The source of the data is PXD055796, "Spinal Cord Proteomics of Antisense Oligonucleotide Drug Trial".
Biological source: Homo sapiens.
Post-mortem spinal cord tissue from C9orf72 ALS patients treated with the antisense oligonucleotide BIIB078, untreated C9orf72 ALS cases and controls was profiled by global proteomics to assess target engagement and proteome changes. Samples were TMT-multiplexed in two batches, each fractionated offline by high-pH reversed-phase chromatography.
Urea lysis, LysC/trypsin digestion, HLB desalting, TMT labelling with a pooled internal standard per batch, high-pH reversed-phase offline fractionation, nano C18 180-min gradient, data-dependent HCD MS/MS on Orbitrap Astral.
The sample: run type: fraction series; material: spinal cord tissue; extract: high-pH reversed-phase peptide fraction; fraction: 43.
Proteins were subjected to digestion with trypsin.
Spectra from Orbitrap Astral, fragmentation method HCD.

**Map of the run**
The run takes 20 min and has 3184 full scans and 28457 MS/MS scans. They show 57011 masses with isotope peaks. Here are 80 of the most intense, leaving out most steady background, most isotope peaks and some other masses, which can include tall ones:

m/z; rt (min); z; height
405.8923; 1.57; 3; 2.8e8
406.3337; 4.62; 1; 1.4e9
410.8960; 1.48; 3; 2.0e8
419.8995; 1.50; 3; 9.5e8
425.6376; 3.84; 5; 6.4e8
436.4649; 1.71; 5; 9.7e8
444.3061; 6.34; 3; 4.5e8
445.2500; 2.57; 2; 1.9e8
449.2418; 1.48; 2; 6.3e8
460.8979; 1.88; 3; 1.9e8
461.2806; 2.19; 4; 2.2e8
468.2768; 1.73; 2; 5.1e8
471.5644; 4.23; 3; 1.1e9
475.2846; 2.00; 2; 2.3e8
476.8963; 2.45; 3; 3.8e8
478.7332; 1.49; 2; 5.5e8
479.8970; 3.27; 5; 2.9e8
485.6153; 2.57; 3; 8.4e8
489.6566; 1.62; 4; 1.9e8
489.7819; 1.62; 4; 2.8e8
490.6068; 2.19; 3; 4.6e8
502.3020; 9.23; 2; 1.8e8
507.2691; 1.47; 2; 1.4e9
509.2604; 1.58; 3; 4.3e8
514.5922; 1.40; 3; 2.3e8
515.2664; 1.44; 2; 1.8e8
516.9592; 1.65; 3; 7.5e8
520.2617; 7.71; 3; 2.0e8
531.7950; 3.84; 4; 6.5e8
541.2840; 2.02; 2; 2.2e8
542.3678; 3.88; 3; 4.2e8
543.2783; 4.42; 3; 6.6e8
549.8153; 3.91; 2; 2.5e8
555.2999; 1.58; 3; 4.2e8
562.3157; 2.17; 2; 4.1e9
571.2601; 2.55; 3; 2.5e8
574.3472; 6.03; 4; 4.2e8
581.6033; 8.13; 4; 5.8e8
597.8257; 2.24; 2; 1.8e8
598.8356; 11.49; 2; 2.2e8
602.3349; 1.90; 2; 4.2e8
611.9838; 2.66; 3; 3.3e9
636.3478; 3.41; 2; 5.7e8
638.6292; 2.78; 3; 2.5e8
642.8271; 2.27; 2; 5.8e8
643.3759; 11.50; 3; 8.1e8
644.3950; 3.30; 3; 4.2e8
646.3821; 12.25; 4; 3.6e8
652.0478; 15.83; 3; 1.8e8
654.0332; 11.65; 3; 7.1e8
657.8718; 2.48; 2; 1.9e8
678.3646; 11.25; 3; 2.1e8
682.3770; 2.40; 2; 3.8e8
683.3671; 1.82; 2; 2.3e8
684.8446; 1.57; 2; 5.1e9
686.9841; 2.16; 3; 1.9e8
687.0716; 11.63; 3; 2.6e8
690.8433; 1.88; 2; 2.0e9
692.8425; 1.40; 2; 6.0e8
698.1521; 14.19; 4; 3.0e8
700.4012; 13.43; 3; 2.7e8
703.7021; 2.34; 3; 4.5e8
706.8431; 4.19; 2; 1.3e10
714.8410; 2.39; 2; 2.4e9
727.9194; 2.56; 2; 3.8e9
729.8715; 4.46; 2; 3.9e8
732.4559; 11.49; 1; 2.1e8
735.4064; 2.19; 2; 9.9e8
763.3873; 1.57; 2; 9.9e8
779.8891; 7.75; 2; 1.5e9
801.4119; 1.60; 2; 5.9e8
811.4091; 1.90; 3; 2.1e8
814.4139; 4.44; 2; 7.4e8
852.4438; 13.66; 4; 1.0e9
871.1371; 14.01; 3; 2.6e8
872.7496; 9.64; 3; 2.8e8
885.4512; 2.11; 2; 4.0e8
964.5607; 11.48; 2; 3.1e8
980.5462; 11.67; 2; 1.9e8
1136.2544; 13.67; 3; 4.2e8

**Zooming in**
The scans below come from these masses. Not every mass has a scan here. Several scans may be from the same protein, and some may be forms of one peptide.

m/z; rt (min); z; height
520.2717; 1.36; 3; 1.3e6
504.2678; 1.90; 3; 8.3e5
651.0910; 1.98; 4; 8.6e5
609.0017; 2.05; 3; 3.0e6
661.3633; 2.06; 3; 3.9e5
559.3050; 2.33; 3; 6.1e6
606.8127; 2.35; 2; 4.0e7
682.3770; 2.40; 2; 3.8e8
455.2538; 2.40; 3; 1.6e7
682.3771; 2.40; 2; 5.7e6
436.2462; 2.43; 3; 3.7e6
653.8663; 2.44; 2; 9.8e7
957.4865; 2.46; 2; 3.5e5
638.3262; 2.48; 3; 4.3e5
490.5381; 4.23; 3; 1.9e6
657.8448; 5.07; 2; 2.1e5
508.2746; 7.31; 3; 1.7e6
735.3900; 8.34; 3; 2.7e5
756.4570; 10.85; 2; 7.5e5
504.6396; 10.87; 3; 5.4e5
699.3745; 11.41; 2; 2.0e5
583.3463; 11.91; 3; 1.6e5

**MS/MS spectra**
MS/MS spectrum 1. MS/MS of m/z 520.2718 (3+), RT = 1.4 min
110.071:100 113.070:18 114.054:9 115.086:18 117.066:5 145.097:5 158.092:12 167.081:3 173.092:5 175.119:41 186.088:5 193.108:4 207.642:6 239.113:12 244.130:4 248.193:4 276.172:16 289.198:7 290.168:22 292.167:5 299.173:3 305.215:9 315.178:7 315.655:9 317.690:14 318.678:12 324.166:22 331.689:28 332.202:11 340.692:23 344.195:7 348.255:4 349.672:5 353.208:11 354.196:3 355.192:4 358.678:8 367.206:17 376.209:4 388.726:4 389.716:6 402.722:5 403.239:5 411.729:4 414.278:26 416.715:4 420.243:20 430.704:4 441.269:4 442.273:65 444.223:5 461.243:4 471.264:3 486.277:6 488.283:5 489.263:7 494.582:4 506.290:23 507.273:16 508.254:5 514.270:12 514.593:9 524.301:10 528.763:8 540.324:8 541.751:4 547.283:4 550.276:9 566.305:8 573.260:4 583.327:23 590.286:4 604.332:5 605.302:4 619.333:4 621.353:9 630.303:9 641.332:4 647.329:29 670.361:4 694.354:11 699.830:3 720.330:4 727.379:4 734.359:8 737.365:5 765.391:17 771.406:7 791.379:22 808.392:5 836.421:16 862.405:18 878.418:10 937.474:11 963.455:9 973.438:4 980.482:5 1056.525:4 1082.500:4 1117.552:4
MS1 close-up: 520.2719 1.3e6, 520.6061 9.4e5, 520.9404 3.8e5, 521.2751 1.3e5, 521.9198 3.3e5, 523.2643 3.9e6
Fragment matches:
* 110.071 = H immonium
* 145.097 = TA-CO internal
* 158.092 = y1-NH3+
* 173.092 = TA internal
* 175.119 = y1+
* 239.113 = HT internal
* 244.130 = TAA internal
* 290.168 = b2++
* 305.215 = intact tag
* 315.178 = y2-NH3+
* 331.689 = b3-H2O++
* 332.202 = y2+
* 340.692 = b3++
* 367.206 = b4-H2O++
* 376.209 = b4++
* 402.722 = b5-H2O++
* 411.729 = b5++
* 414.278 = a1+
* 442.273 = b1+
* 444.223 = y3-NH3+
* 461.243 = y3+
* 514.270 = precursor-H2O+++
* 514.593 = precursor-NH3+++
* 573.260 = y4-NH3+
* 590.286 = y4+
* 605.302 = b8-H2O++
* 720.330 = y5-NH3+
* 737.365 = y5+
* 808.392 = y6+
* 862.405 = y7-NH3+
* 963.455 = y8-NH3+
* 980.482 = y8+
First choice: (tmtpro)-HHTAAFEER(cit)R
Match confidence: fairly confident, 90%
Alternative assignments: none

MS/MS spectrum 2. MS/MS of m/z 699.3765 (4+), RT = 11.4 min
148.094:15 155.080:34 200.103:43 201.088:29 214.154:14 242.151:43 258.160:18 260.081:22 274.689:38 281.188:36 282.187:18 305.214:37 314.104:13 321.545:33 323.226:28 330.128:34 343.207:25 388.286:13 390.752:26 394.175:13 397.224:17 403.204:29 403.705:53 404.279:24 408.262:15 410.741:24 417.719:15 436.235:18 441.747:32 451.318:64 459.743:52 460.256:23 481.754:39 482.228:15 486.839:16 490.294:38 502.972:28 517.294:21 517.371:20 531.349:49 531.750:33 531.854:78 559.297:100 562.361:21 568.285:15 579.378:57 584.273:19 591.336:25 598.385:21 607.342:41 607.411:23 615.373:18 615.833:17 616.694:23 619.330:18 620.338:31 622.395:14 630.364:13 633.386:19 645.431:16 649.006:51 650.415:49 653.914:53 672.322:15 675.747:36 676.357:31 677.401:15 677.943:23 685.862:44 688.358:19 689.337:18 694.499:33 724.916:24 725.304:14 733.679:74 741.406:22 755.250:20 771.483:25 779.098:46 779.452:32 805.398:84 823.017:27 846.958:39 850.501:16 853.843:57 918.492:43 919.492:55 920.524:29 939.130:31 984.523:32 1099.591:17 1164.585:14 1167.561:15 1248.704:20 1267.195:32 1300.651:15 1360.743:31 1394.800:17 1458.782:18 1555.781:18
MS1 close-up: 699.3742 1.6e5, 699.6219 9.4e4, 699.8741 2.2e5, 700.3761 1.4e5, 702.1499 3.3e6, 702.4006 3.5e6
Fragment matches:
* 305.214 = intact tag
* 451.318 = y1+
* 481.754 = y6-NH3++
* 490.294 = b3+
* 579.378 = y2+
* 619.330 = b4+
* 620.338 = b4+ iso1
* 633.386 = y3-NH3+
* 650.415 = y3+
* 676.357 = b5+
* 685.862 = b11-NH3++
* 779.452 = y4+
* 805.398 = b6+
* 850.501 = y5+
* 918.492 = b7+
* 919.492 = b7+ iso1
* 1458.782 = b12+
First choice: (tmtpro)-GGAEGELQ(deam)ALRARAEEAEAQK(tmtpro) via the M+1 peak
Match confidence: tentative, 55%
Alternative assignments: (tmtpro)-GGAEGELQALRARAEEAEAQK(tmtpro) via the M+2 peak, doubtful, 30%
The extra dalton could be deamidation or an isotope peak.

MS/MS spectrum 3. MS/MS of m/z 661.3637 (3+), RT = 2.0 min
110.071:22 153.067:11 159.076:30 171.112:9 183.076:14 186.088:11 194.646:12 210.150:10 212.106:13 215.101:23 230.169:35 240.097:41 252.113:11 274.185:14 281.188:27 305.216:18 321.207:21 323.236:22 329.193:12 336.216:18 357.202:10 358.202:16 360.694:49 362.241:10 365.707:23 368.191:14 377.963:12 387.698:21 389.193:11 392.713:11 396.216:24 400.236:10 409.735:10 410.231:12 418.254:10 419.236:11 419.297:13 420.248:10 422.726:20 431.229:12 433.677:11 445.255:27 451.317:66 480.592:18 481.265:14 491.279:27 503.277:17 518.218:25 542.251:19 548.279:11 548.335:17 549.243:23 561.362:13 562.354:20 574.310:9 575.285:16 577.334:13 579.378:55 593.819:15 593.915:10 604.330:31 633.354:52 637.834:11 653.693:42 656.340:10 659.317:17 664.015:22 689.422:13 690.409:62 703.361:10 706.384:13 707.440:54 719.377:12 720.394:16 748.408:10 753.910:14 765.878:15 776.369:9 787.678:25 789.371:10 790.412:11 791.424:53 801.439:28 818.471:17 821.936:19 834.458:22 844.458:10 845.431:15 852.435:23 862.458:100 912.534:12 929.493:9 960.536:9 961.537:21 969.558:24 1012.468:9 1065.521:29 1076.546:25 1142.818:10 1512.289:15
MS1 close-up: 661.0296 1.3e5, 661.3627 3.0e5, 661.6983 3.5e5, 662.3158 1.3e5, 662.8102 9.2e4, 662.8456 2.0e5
Fragment matches:
* 305.216 = intact tag
* 360.694 = b3++
* 387.698 = b4-NH3++
* 396.216 = b4++
* 409.735 = y4-NH3++
* 418.254 = y4++
* 422.726 = b5-H2O++
* 445.255 = y5-NH3++
* 451.317 = y1+
* 481.265 = b6++
* 562.354 = y2-NH3+
* 574.310 = b8++
* 579.378 = y2+
* 690.409 = y3-NH3+
* 703.361 = b3-NH3+
* 707.440 = y3+
* 720.394 = b3+
* 791.424 = b4+
* 818.471 = y4-NH3+
* 844.458 = b5-H2O+
* 845.431 = b5-NH3+
* 862.458 = b5+
* 961.537 = b6+
* 1076.546 = b7+
First choice: (tmtpro)-R(cit)EEAAVDAQQQK(tmtpro)
Match confidence: leaning, 70%
Alternative assignments: none of these, doubtful, 30%

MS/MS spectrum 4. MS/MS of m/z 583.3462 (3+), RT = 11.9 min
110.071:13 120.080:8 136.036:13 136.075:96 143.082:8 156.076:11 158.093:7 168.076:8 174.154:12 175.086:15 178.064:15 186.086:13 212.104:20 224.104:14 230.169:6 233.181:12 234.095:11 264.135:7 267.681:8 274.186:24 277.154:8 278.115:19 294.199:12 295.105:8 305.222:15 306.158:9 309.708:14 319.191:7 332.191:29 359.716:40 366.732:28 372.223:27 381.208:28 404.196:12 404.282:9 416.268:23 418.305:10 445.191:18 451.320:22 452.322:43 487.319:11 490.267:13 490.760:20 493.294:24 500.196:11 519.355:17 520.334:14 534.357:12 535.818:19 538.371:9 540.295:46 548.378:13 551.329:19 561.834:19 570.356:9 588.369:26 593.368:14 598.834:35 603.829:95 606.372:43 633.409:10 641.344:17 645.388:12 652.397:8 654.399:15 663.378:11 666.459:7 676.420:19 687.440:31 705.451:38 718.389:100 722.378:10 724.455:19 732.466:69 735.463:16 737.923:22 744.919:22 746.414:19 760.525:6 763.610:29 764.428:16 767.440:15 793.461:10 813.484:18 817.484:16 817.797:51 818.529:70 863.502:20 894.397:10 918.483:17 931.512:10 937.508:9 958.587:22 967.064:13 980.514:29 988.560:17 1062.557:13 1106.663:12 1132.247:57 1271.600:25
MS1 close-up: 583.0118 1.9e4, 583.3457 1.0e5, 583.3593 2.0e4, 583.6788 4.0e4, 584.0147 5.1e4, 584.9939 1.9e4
Fragment matches:
* 136.075 = Y immonium
* 418.305 = b1+
* 451.320 = y1+
* 519.355 = b2+
* 588.369 = b3-H2O+
* 606.372 = b3+
* 687.440 = b4-H2O+
* 705.451 = b4+
* 767.440 = y4+
* 818.529 = b5+
First choice: (tmtpro)-ITSVLYNAMK(tmtpro)
Match confidence: leaning, 80%
Alternative assignments: none of these, doubtful, 20%

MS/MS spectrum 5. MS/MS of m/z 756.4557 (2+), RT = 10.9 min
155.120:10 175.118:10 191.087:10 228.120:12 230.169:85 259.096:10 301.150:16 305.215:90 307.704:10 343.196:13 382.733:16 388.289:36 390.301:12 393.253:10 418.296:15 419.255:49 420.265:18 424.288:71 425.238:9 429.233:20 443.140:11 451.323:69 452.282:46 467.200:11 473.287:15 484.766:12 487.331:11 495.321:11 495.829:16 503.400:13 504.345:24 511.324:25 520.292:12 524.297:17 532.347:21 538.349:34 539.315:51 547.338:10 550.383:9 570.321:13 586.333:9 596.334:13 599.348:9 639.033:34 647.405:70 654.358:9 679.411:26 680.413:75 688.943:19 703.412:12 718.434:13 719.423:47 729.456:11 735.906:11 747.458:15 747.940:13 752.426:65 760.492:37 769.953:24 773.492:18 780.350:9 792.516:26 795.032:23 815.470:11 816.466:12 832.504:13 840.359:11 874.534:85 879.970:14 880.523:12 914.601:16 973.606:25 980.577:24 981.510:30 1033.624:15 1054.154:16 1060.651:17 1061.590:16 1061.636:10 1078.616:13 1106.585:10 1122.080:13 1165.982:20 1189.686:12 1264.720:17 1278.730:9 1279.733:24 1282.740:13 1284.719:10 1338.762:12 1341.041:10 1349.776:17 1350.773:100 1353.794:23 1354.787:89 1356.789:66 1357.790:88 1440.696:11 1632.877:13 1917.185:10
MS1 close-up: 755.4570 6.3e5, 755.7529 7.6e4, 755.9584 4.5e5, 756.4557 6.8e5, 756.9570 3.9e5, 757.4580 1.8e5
Fragment matches:
* 301.150 = SVN internal
* 305.215 = intact tag
* 424.288 = a1+
* 451.323 = y1+
* 452.282 = b1+
* 511.324 = a2+
* 539.315 = b2+
* 550.383 = y2+
* 647.405 = y3+
* 747.458 = precursor-H2O++
* 747.940 = precursor-NH3++
* 752.426 = b4+
* 760.492 = y4+
* 874.534 = y5+
* 973.606 = y6+
* 1060.651 = y7+
* 1061.590 = b7+
First choice: (tmtpro)-FSVNLD(-h2o)VK(tmtpro)
Match confidence: fairly confident, 90%
Alternative assignments: none

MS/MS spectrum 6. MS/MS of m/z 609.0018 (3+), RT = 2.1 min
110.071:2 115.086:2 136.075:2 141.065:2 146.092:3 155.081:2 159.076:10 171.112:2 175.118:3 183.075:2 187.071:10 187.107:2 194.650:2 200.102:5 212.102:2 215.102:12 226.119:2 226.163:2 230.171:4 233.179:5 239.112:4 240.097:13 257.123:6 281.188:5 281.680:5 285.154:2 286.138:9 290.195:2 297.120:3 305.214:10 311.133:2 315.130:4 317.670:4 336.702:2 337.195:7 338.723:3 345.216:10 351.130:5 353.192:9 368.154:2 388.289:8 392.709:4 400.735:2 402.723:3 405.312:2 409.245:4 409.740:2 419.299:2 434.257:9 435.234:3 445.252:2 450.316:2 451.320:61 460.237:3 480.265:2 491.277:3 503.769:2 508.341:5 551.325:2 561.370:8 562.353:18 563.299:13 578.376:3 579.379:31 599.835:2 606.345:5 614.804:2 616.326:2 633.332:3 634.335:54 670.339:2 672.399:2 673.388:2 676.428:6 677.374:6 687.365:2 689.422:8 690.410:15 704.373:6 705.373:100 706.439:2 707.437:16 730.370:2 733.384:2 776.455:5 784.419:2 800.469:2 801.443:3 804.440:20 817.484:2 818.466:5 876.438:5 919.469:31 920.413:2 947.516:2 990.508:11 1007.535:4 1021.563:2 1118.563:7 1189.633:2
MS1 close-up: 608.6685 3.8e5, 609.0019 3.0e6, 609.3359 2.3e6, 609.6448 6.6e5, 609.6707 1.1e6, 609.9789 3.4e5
Fragment matches:
* 159.076 = DA-CO internal
* 171.112 = AV internal
* 187.071 = DA internal
* 187.107 = VD-CO internal
* 200.102 = AQ internal
* 215.102 = VD internal
* 226.163 = y1++
* 257.123 = QQ internal
* 281.680 = y2-NH3++
* 286.138 = AVD internal
* 290.195 = y2++
* 305.214 = intact tag
* 315.130 = DAQ internal
* 409.740 = y4-NH3++
* 434.257 = b1+
* 445.252 = y5-NH3++
* 451.320 = y1+
* 561.370 = y2-H2O+
* 562.353 = y2-NH3+
* 563.299 = b2+
* 579.379 = y2+
* 606.345 = a3+
* 616.326 = b3-H2O+
* 634.335 = b3+
* 677.374 = a4+
* 687.365 = b4-H2O+
* 689.422 = y3-H2O+
* 690.410 = y3-NH3+
* 705.373 = b4+
* 707.437 = y3+
* 804.440 = b5+
* 817.484 = y4-H2O+
* 818.466 = y4-NH3+
* 919.469 = b6+
* 990.508 = b7+
* 1021.563 = y6+
* 1118.563 = b8+
First choice: (tmtpro)-EEAAVDAQQQK(tmtpro)
Match confidence: confident, 99%
Alternative assignments: none

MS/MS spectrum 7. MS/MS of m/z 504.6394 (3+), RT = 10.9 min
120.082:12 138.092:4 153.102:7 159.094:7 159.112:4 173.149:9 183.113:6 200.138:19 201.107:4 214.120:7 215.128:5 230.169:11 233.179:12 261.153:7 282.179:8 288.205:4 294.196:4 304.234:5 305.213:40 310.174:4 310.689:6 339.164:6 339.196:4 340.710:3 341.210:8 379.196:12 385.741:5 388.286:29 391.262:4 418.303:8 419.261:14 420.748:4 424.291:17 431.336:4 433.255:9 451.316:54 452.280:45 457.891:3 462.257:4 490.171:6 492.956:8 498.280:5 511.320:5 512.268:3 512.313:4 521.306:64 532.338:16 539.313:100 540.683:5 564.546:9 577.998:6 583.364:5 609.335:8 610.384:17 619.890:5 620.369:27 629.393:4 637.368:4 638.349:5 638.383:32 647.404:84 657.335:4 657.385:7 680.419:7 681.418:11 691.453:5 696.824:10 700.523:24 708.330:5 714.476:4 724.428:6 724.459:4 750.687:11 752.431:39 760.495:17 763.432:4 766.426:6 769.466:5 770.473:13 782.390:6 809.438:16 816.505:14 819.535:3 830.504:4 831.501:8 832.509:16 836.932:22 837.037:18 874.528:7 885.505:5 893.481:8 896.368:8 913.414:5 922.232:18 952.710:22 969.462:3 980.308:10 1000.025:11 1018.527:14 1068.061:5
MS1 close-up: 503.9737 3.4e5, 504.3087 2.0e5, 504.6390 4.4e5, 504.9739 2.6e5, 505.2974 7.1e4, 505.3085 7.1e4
Same neutral mass as scan 5, in a different charge state and at about the same time. The peaks in common include scan 5's b1+, b2+, b4+, y1+, y3+, y4+ and y5+.
Fragment matches:
* 120.082 = F immonium
* 214.120 = VN internal
* 305.213 = intact tag
* 310.174 = LD(-h2o)V internal
* 424.291 = a1+
* 451.316 = y1+
* 452.280 = b1+
* 511.320 = a2+
* 521.306 = b2-H2O+
* 539.313 = b2+
* 610.384 = a3+
* 620.369 = b3-H2O+
* 629.393 = y3-H2O+
* 638.383 = b3+
* 647.404 = y3+
* 724.428 = a4+
* 752.431 = b4+
* 760.495 = y4+
* 874.528 = y5+
First choice: (tmtpro)-FSVNLD(-h2o)VK(tmtpro)
Match confidence: fairly confident, 90%
Alternative assignments: none

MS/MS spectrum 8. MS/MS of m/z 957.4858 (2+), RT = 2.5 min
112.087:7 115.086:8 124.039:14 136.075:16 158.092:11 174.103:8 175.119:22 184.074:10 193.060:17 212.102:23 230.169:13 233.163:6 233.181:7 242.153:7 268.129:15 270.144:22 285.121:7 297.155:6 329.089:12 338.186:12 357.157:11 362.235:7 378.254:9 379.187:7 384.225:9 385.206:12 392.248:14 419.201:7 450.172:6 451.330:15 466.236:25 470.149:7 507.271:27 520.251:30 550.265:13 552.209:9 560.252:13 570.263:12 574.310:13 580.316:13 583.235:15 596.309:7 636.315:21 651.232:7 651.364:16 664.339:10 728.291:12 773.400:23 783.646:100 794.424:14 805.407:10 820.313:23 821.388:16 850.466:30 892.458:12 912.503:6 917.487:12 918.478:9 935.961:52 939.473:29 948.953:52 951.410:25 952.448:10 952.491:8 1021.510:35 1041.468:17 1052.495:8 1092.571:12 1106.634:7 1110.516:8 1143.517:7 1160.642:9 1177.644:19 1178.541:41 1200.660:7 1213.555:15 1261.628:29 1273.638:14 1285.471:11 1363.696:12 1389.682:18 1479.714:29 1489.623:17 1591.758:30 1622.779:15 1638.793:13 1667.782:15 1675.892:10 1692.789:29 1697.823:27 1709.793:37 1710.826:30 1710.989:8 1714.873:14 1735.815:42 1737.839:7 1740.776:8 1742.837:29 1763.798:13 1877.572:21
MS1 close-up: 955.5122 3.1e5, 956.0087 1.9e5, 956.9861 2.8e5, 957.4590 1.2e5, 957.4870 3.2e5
Fragment matches:
* 112.087 = R-NH3 immonium
* 136.075 = Y immonium
* 158.092 = y1-NH3+
* 175.119 = y1+
* 338.186 = y2+
* 392.248 = b1+
* 466.236 = y4+
* 507.271 = b2+
* 636.315 = b3+
* 794.424 = y7+
* 1273.638 = b10-H2O+
* 1389.682 = y13-NH3+
First choice: (tmtpro)-SDEGQ(deam)LSPATRGAYR via the M+1 peak
Match confidence: doubtful, 35%
Alternative assignments: (tmtpro)-SDEGQLSPATRGAYR via the M+2 peak, doubtful, 30%; none of these, doubtful, 35%
The extra dalton could be deamidation or an isotope peak.

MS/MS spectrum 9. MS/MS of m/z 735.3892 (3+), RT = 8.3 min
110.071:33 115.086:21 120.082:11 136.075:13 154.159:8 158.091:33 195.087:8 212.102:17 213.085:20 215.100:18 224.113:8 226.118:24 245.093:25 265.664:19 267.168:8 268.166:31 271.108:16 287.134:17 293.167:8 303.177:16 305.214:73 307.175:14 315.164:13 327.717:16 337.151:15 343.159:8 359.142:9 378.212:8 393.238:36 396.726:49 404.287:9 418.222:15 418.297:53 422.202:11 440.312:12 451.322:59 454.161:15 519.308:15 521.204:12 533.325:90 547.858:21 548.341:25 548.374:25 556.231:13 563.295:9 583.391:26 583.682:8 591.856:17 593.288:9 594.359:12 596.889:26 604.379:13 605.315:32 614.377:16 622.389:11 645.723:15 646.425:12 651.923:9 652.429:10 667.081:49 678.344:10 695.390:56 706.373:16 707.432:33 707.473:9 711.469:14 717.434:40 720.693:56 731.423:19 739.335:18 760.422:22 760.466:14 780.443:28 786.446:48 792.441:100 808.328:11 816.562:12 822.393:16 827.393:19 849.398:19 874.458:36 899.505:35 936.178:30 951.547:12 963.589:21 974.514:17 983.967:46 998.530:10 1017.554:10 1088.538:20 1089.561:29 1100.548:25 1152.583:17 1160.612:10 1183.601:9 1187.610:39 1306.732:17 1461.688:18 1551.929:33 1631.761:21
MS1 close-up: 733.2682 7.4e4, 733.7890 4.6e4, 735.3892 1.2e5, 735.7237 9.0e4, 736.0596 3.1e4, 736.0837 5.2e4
Fragment matches:
* 305.214 = intact tag
* 396.726 = y4++
* 418.297 = b1+
* 451.322 = y1+
* 533.325 = b2+
* 695.390 = y3+
* 792.441 = y4+
* 874.458 = b5+
* 1017.554 = y6+
* 1088.538 = b7+
* 1187.610 = b8+
First choice: (tmtpro)-LDPEDVDVPQPDEK(tmtpro)
Match confidence: confident, 99%
Alternative assignments: none

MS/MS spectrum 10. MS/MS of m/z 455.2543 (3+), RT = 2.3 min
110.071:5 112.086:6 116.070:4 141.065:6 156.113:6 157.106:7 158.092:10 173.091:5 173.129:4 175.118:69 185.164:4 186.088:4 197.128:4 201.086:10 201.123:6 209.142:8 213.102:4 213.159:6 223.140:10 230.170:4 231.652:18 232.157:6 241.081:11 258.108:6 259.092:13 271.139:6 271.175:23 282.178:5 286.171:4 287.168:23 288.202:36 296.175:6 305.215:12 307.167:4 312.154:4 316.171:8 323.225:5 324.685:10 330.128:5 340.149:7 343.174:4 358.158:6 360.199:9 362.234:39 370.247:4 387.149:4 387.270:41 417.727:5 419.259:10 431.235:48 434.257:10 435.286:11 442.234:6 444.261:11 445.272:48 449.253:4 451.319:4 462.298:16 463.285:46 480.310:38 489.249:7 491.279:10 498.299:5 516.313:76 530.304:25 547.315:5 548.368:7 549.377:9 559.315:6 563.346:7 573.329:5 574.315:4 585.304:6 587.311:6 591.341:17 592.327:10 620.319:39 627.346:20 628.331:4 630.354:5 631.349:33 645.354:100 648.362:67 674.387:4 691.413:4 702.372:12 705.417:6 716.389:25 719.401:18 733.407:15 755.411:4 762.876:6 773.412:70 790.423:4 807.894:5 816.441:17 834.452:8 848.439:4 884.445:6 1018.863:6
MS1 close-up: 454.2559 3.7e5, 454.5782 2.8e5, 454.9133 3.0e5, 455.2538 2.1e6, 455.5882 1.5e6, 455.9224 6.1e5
Fragment matches:
* 112.086 = R-NH3 immonium
* 157.106 = y1-H2O+
* 158.092 = y1-NH3+
* 173.091 = AE-CO internal
* 175.118 = y1+
* 185.164 = VL-CO internal
* 186.088 = QG internal
* 201.086 = AE internal
* 213.159 = VL internal
* 241.081 = EE-H2O internal
* 258.108 = GAE internal
* 259.092 = EE internal
* 271.175 = y2-NH3+
* 288.202 = y2+
* 305.215 = intact tag
* 330.128 = AEE internal
* 340.149 = EEV-H2O internal
* 358.158 = EEV internal
* 362.234 = b1+
* 370.247 = y3-NH3+
* 387.149 = GAEE internal
* 387.270 = y3+
* 435.286 = a2+
* 442.234 = y8-H2O++
* 445.272 = b2-H2O+
* 449.253 = precursor-H2O+++
* 463.285 = b2+
* 498.299 = y4-H2O+
* 516.313 = y4+
* 563.346 = a3+
* 573.329 = b3-H2O+
* 574.315 = b3-NH3+
* 591.341 = b3+
* 627.346 = y5-H2O+
* 628.331 = y5-NH3+
* 630.354 = b4-H2O+
* 645.354 = y5+
* 648.362 = b4+
* 702.372 = b5-NH3+
* 716.389 = y6+
* 719.401 = b5+
* 773.412 = y7+
* 848.439 = b6+
* 884.445 = y8-NH3+
First choice: (tmtpro)-GTQGAEEVLR
Match confidence: confident, 99%
Alternative assignments: none

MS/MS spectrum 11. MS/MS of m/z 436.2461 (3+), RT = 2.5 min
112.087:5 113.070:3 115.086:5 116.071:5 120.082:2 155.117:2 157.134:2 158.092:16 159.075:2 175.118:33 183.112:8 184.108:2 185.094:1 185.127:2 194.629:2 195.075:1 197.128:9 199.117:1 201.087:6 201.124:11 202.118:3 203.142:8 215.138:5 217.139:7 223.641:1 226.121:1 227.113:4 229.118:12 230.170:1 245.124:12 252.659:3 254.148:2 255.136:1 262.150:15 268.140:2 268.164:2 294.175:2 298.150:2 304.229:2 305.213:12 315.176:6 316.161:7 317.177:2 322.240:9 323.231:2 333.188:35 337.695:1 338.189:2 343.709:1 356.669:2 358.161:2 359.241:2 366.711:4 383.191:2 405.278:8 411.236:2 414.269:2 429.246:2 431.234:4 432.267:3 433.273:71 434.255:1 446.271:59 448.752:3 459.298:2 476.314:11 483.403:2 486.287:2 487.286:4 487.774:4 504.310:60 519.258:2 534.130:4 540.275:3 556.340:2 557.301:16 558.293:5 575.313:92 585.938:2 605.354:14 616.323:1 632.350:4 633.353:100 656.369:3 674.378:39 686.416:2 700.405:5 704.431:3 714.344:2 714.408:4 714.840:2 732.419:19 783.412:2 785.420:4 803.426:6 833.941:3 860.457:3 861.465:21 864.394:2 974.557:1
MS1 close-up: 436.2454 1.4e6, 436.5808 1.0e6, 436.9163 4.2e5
Fragment matches:
* 112.087 = R-NH3 immonium
* 157.134 = LA-CO internal
* 158.092 = y1-NH3+
* 159.075 = AS internal
* 175.118 = y1+
* 185.127 = LA internal
* 201.087 = AE internal
* 201.124 = EV-CO internal
* 223.641 = y4++
* 229.118 = EV internal
* 245.124 = y2-NH3+
* 262.150 = y2+
* 305.213 = intact tag
* 315.176 = y3-H2O+
* 316.161 = y3-NH3+
* 333.188 = y3+
* 337.695 = y6++
* 358.161 = EVE internal
* 405.278 = a1+
* 429.246 = y4-NH3+
* 433.273 = b1+
* 446.271 = y4+
* 476.314 = a2+
* 487.286 = b2-NH3+
* 504.310 = b2+
* 557.301 = y5-H2O+
* 558.293 = y5-NH3+
* 575.313 = y5+
* 605.354 = a3+
* 616.323 = b3-NH3+
* 633.353 = b3+
* 656.369 = y6-H2O+
* 674.378 = y6+
* 704.431 = a4+
* 714.408 = b4-H2O+
* 732.419 = b4+
* 785.420 = y7-H2O+
* 803.426 = y7+
* 861.465 = b5+
* 974.557 = b6+
First choice: (tmtpro)-QAEVELASR
Match confidence: confident, 99%
Alternative assignments: none

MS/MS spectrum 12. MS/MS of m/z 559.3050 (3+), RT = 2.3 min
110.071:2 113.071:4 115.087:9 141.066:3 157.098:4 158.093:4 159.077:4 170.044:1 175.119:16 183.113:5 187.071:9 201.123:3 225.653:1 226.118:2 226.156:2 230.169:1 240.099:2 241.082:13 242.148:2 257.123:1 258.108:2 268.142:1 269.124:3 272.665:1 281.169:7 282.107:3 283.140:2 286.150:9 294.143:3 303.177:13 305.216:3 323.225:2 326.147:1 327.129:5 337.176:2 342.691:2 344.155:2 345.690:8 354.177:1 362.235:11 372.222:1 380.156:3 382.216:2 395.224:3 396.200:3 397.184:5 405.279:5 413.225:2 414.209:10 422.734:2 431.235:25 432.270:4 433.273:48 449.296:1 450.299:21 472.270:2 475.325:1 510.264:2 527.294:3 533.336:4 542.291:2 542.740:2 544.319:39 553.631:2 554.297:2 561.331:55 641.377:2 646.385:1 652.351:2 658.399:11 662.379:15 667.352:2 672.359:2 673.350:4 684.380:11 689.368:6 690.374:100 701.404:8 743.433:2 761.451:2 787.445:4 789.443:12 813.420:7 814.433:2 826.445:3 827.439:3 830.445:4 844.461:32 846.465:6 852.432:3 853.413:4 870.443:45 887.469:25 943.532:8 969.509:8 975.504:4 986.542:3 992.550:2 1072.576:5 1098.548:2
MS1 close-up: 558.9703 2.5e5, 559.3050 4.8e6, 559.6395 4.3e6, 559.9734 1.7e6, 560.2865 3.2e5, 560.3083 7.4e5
Fragment matches:
* 157.098 = VG internal
* 158.093 = y1-NH3+
* 159.077 = GE-CO internal
* 175.119 = y1+
* 187.071 = GE internal
* 240.099 = QE-H2O internal
* 242.148 = LQ internal
* 257.123 = QQ internal
* 258.108 = QE internal
* 272.665 = y4++
* 286.150 = y2-NH3+
* 303.177 = y2+
* 305.216 = intact tag
* 326.147 = GER(cit)-H2O internal
* 342.691 = y5-NH3++
* 344.155 = GER(cit) internal
* 362.235 = b1+
* 405.279 = a2+
* 413.225 = y3-H2O+
* 414.209 = y3-NH3+
* 431.235 = y3+
* 433.273 = b2+
* 527.294 = y4-NH3+
* 533.336 = a3+
* 544.319 = y4+
* 553.631 = precursor-NH3+++
* 561.331 = b3+
* 662.379 = a4+
* 672.359 = b4-H2O+
* 673.350 = b4-NH3+
* 684.380 = y5-NH3+
* 690.374 = b4+
* 701.404 = y5+
* 761.451 = a5+
* 789.443 = b5+
* 813.420 = y6-NH3+
* 830.445 = y6+
* 846.465 = b6+
* 870.443 = y7-NH3+
* 887.469 = y7+
* 969.509 = y8-NH3+
* 975.504 = b7+
* 986.542 = y8+
* 1098.548 = y9-NH3+
First choice: (tmtpro)-GAQEVGER(cit)LQQR
Match confidence: fairly confident, 90%
Alternative assignments: none

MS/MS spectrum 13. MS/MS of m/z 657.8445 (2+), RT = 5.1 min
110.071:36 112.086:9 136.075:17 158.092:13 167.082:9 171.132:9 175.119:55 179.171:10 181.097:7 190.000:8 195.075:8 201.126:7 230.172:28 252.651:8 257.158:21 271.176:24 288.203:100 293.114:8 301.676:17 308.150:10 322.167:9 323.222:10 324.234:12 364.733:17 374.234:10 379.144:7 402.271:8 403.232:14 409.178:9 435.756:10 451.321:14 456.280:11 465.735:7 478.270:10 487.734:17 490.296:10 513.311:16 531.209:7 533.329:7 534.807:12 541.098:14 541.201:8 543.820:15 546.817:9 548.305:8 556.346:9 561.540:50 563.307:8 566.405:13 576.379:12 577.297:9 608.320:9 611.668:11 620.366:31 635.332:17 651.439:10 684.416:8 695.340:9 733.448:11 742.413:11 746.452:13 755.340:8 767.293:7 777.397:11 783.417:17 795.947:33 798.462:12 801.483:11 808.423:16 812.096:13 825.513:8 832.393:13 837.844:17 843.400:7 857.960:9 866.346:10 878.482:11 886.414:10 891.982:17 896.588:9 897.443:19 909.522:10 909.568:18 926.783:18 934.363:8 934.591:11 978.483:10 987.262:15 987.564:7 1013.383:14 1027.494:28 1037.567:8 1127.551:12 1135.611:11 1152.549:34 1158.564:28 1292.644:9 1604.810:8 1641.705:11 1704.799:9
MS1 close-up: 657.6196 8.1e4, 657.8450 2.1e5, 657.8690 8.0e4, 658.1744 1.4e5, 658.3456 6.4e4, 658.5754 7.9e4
Fragment matches:
* 112.086 = R-NH3 immonium
* 136.075 = Y immonium
* 158.092 = y1-NH3+
* 175.119 = y1+
* 271.176 = y2-NH3+
* 288.203 = y2+
* 403.232 = y3+
* 620.366 = b3+
* 695.340 = y5+
* 783.417 = b4+
* 808.423 = y6+
* 1027.494 = b6+
First choice: (tmtpro)-SDLYEDLR
Match confidence: confident, 99%
Alternative assignments: none

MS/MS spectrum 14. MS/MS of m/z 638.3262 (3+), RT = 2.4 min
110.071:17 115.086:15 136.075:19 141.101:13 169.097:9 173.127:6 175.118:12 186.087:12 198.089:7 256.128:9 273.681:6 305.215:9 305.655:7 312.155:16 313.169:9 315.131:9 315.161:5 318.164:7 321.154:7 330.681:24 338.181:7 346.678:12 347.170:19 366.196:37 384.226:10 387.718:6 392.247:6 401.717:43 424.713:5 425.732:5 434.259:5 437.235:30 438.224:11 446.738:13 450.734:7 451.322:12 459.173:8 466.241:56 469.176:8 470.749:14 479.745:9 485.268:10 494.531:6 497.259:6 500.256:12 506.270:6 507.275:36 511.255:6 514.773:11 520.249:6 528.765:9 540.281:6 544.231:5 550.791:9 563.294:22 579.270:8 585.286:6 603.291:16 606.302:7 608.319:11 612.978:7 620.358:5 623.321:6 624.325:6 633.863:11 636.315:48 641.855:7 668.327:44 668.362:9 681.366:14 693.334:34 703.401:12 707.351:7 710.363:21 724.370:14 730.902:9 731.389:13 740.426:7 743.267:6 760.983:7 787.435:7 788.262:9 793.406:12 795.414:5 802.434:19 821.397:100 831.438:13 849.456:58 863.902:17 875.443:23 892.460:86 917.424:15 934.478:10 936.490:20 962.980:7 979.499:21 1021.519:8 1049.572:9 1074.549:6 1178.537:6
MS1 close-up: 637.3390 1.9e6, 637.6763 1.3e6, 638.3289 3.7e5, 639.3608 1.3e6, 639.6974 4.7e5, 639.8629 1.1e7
Fragment matches:
* 136.075 = Y immonium
* 175.118 = y1+
* 256.128 = SPA internal
* 305.215 = intact tag
* 315.131 = EGQ internal
* 321.154 = y2-NH3+
* 338.181 = y2+
* 392.247 = b1+
* 438.224 = y8-NH3++
* 446.738 = y8++
* 466.241 = y4+
* 507.275 = b2+
* 606.302 = y5-NH3+
* 608.319 = a3+
* 623.321 = y5+
* 636.315 = b3+
* 693.334 = b4+
* 707.351 = y6-NH3+
* 724.370 = y6+
* 793.406 = a5+
* 795.414 = y7+
* 821.397 = b5+
* 875.443 = y8-NH3+
* 892.460 = y8+
* 934.478 = b6+
* 979.499 = y9+
* 1021.519 = b7+
* 1074.549 = y10-H2O+
First choice: (tmtpro)-SDEGQLSPATR(cit)GAYR
Match confidence: fairly confident, 90%
Alternative assignments: none

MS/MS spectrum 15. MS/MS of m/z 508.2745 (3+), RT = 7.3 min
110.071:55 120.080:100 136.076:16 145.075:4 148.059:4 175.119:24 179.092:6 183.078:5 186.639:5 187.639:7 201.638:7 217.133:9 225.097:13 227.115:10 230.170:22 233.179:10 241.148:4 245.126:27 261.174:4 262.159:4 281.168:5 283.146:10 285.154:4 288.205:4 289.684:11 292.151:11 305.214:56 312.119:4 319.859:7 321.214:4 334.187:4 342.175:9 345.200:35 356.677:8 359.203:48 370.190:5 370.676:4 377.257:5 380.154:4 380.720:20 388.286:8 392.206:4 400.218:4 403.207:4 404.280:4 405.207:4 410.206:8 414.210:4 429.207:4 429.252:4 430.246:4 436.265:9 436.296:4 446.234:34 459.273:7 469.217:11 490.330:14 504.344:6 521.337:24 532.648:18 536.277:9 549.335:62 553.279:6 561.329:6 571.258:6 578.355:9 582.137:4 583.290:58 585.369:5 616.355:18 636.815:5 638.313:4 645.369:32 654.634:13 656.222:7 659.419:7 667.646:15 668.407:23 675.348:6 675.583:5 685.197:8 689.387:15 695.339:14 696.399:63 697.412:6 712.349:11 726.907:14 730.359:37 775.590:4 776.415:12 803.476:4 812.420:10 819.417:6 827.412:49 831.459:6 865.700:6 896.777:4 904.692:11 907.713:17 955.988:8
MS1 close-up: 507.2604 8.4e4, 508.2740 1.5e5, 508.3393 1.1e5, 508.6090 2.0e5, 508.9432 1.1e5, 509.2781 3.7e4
Fragment matches:
* 110.071 = H immonium
* 120.080 = F immonium
* 175.119 = y1+
* 225.097 = HS internal
* 245.126 = y2-NH3+
* 283.146 = y5-H2O++
* 292.151 = y5++
* 305.214 = intact tag
* 342.175 = y3-NH3+
* 356.677 = y6-H2O++
* 359.203 = y3+
* 405.207 = y7-H2O++
* 414.210 = y7++
* 429.207 = y4-NH3+
* 446.234 = y4+
* 469.217 = PFHS internal
* 521.337 = a2+
* 549.335 = b2+
* 583.290 = y5+
* 668.407 = a3+
* 696.399 = b3+
* 712.349 = y6-H2O+
* 730.359 = y6+
* 827.412 = y7+
First choice: (tmtpro)-PFFPFHSPSR
Match confidence: confident, 99%
Alternative assignments: none

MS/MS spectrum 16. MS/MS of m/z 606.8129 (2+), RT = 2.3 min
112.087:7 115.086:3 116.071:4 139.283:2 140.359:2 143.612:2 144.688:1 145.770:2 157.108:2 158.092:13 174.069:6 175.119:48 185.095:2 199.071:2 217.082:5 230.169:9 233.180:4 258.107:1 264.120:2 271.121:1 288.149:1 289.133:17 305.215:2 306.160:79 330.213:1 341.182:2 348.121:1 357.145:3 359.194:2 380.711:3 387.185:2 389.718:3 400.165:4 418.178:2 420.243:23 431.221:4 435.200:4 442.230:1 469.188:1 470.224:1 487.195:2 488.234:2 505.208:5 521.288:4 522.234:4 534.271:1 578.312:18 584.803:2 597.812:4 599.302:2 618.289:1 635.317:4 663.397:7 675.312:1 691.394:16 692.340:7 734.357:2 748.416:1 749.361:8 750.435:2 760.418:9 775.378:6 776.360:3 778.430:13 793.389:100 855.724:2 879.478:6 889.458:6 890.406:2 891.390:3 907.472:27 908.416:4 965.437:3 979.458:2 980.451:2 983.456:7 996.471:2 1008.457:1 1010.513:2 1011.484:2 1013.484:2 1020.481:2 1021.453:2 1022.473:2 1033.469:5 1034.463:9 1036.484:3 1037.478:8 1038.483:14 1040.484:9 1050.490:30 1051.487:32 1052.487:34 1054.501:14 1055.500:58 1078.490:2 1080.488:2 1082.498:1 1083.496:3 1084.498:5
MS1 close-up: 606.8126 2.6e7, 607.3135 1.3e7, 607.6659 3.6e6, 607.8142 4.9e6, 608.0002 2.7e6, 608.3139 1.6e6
Fragment matches:
* 112.087 = R-NH3 immonium
* 157.108 = y1-H2O+
* 158.092 = y1-NH3+
* 175.119 = y1+
* 199.071 = SE-H2O internal
* 217.082 = SE internal
* 288.149 = y2-H2O+
* 289.133 = y2-NH3+
* 305.215 = intact tag
* 306.160 = y2+
* 348.121 = SEM internal
* 359.194 = TGLS internal
* 387.185 = GLSE internal
* 418.178 = y3-NH3+
* 420.243 = b1+
* 435.200 = y3+
* 505.208 = y4-NH3+
* 521.288 = b2+
* 522.234 = y4+
* 578.312 = b3+
* 597.812 = precursor-H2O++
* 618.289 = y5-NH3+
* 635.317 = y5+
* 663.397 = a4+
* 675.312 = y6-NH3+
* 691.394 = b4+
* 692.340 = y6+
* 750.435 = a5+
* 760.418 = b5-H2O+
* 775.378 = y7-H2O+
* 776.360 = y7-NH3+
* 778.430 = b5+
* 793.389 = y7+
* 879.478 = a6+
* 889.458 = b6-H2O+
* 907.472 = b6+
First choice: (tmtpro)-DTGLSEMR
Match confidence: confident, 99%
Alternative assignments: none

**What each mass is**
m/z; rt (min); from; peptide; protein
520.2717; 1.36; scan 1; (tmtpro)-HHTAAFEER(cit)R; PLEC
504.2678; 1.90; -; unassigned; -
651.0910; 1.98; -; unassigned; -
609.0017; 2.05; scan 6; (tmtpro)-EEAAVDAQQQK(tmtpro); PLEC
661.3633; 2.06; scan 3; (tmtpro)-R(cit)EEAAVDAQQQK(tmtpro) (uncertain); PLEC, if the peptide is right
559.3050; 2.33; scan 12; (tmtpro)-GAQEVGER(cit)LQQR; PLEC
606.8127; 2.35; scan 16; (tmtpro)-DTGLSEMR; CRYAB
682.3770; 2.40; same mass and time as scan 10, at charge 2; (tmtpro)-GTQGAEEVLR; PLEC
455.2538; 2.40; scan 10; (tmtpro)-GTQGAEEVLR; PLEC
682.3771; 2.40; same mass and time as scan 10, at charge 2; (tmtpro)-GTQGAEEVLR; PLEC
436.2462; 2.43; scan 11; (tmtpro)-QAEVELASR; PLEC
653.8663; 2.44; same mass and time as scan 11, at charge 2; (tmtpro)-QAEVELASR; PLEC
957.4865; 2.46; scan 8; (tmtpro)-SDEGQ(deam)LSPATRGAYR via the M+1 peak (only a guess); PLEC, if the peptide is right
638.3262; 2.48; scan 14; (tmtpro)-SDEGQLSPATR(cit)GAYR; PLEC
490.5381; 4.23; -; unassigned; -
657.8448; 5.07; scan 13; (tmtpro)-SDLYEDLR; PLEC
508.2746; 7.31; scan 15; (tmtpro)-PFFPFHSPSR; CRYAB
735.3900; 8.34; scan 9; (tmtpro)-LDPEDVDVPQPDEK(tmtpro); PLEC
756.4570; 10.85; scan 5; (tmtpro)-FSVNLD(-h2o)VK(tmtpro); CRYAB
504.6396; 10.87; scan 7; (tmtpro)-FSVNLD(-h2o)VK(tmtpro); CRYAB
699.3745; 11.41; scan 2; (tmtpro)-GGAEGELQ(deam)ALRARAEEAEAQK(tmtpro) via the M+1 peak (uncertain); PLEC
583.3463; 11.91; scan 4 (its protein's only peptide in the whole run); (tmtpro)-ITSVLYNAMK(tmtpro) (uncertain); CLUAP1, if the peptide is right (rests on one peptide)

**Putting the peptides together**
- Scans 1, 2, 6, 9, 10, 11, 12, 13 and 14: 9 peptides of Plectin (PLEC, Q15149). These scans cover residues 201-208, 373-386, 434-443, 714-728, 1234-1243, 1292-1303, 1542-1552, 1606-1626 and 1649-1657 of its 4684 residues. Scans 3 and 8 may belong here too.
- Scans 5, 7, 15 and 16: 3 peptides of Alpha-crystallin B chain (CRYAB, P02511). These scans cover residues 13-22, 62-69 and 75-82 of its 175 residues.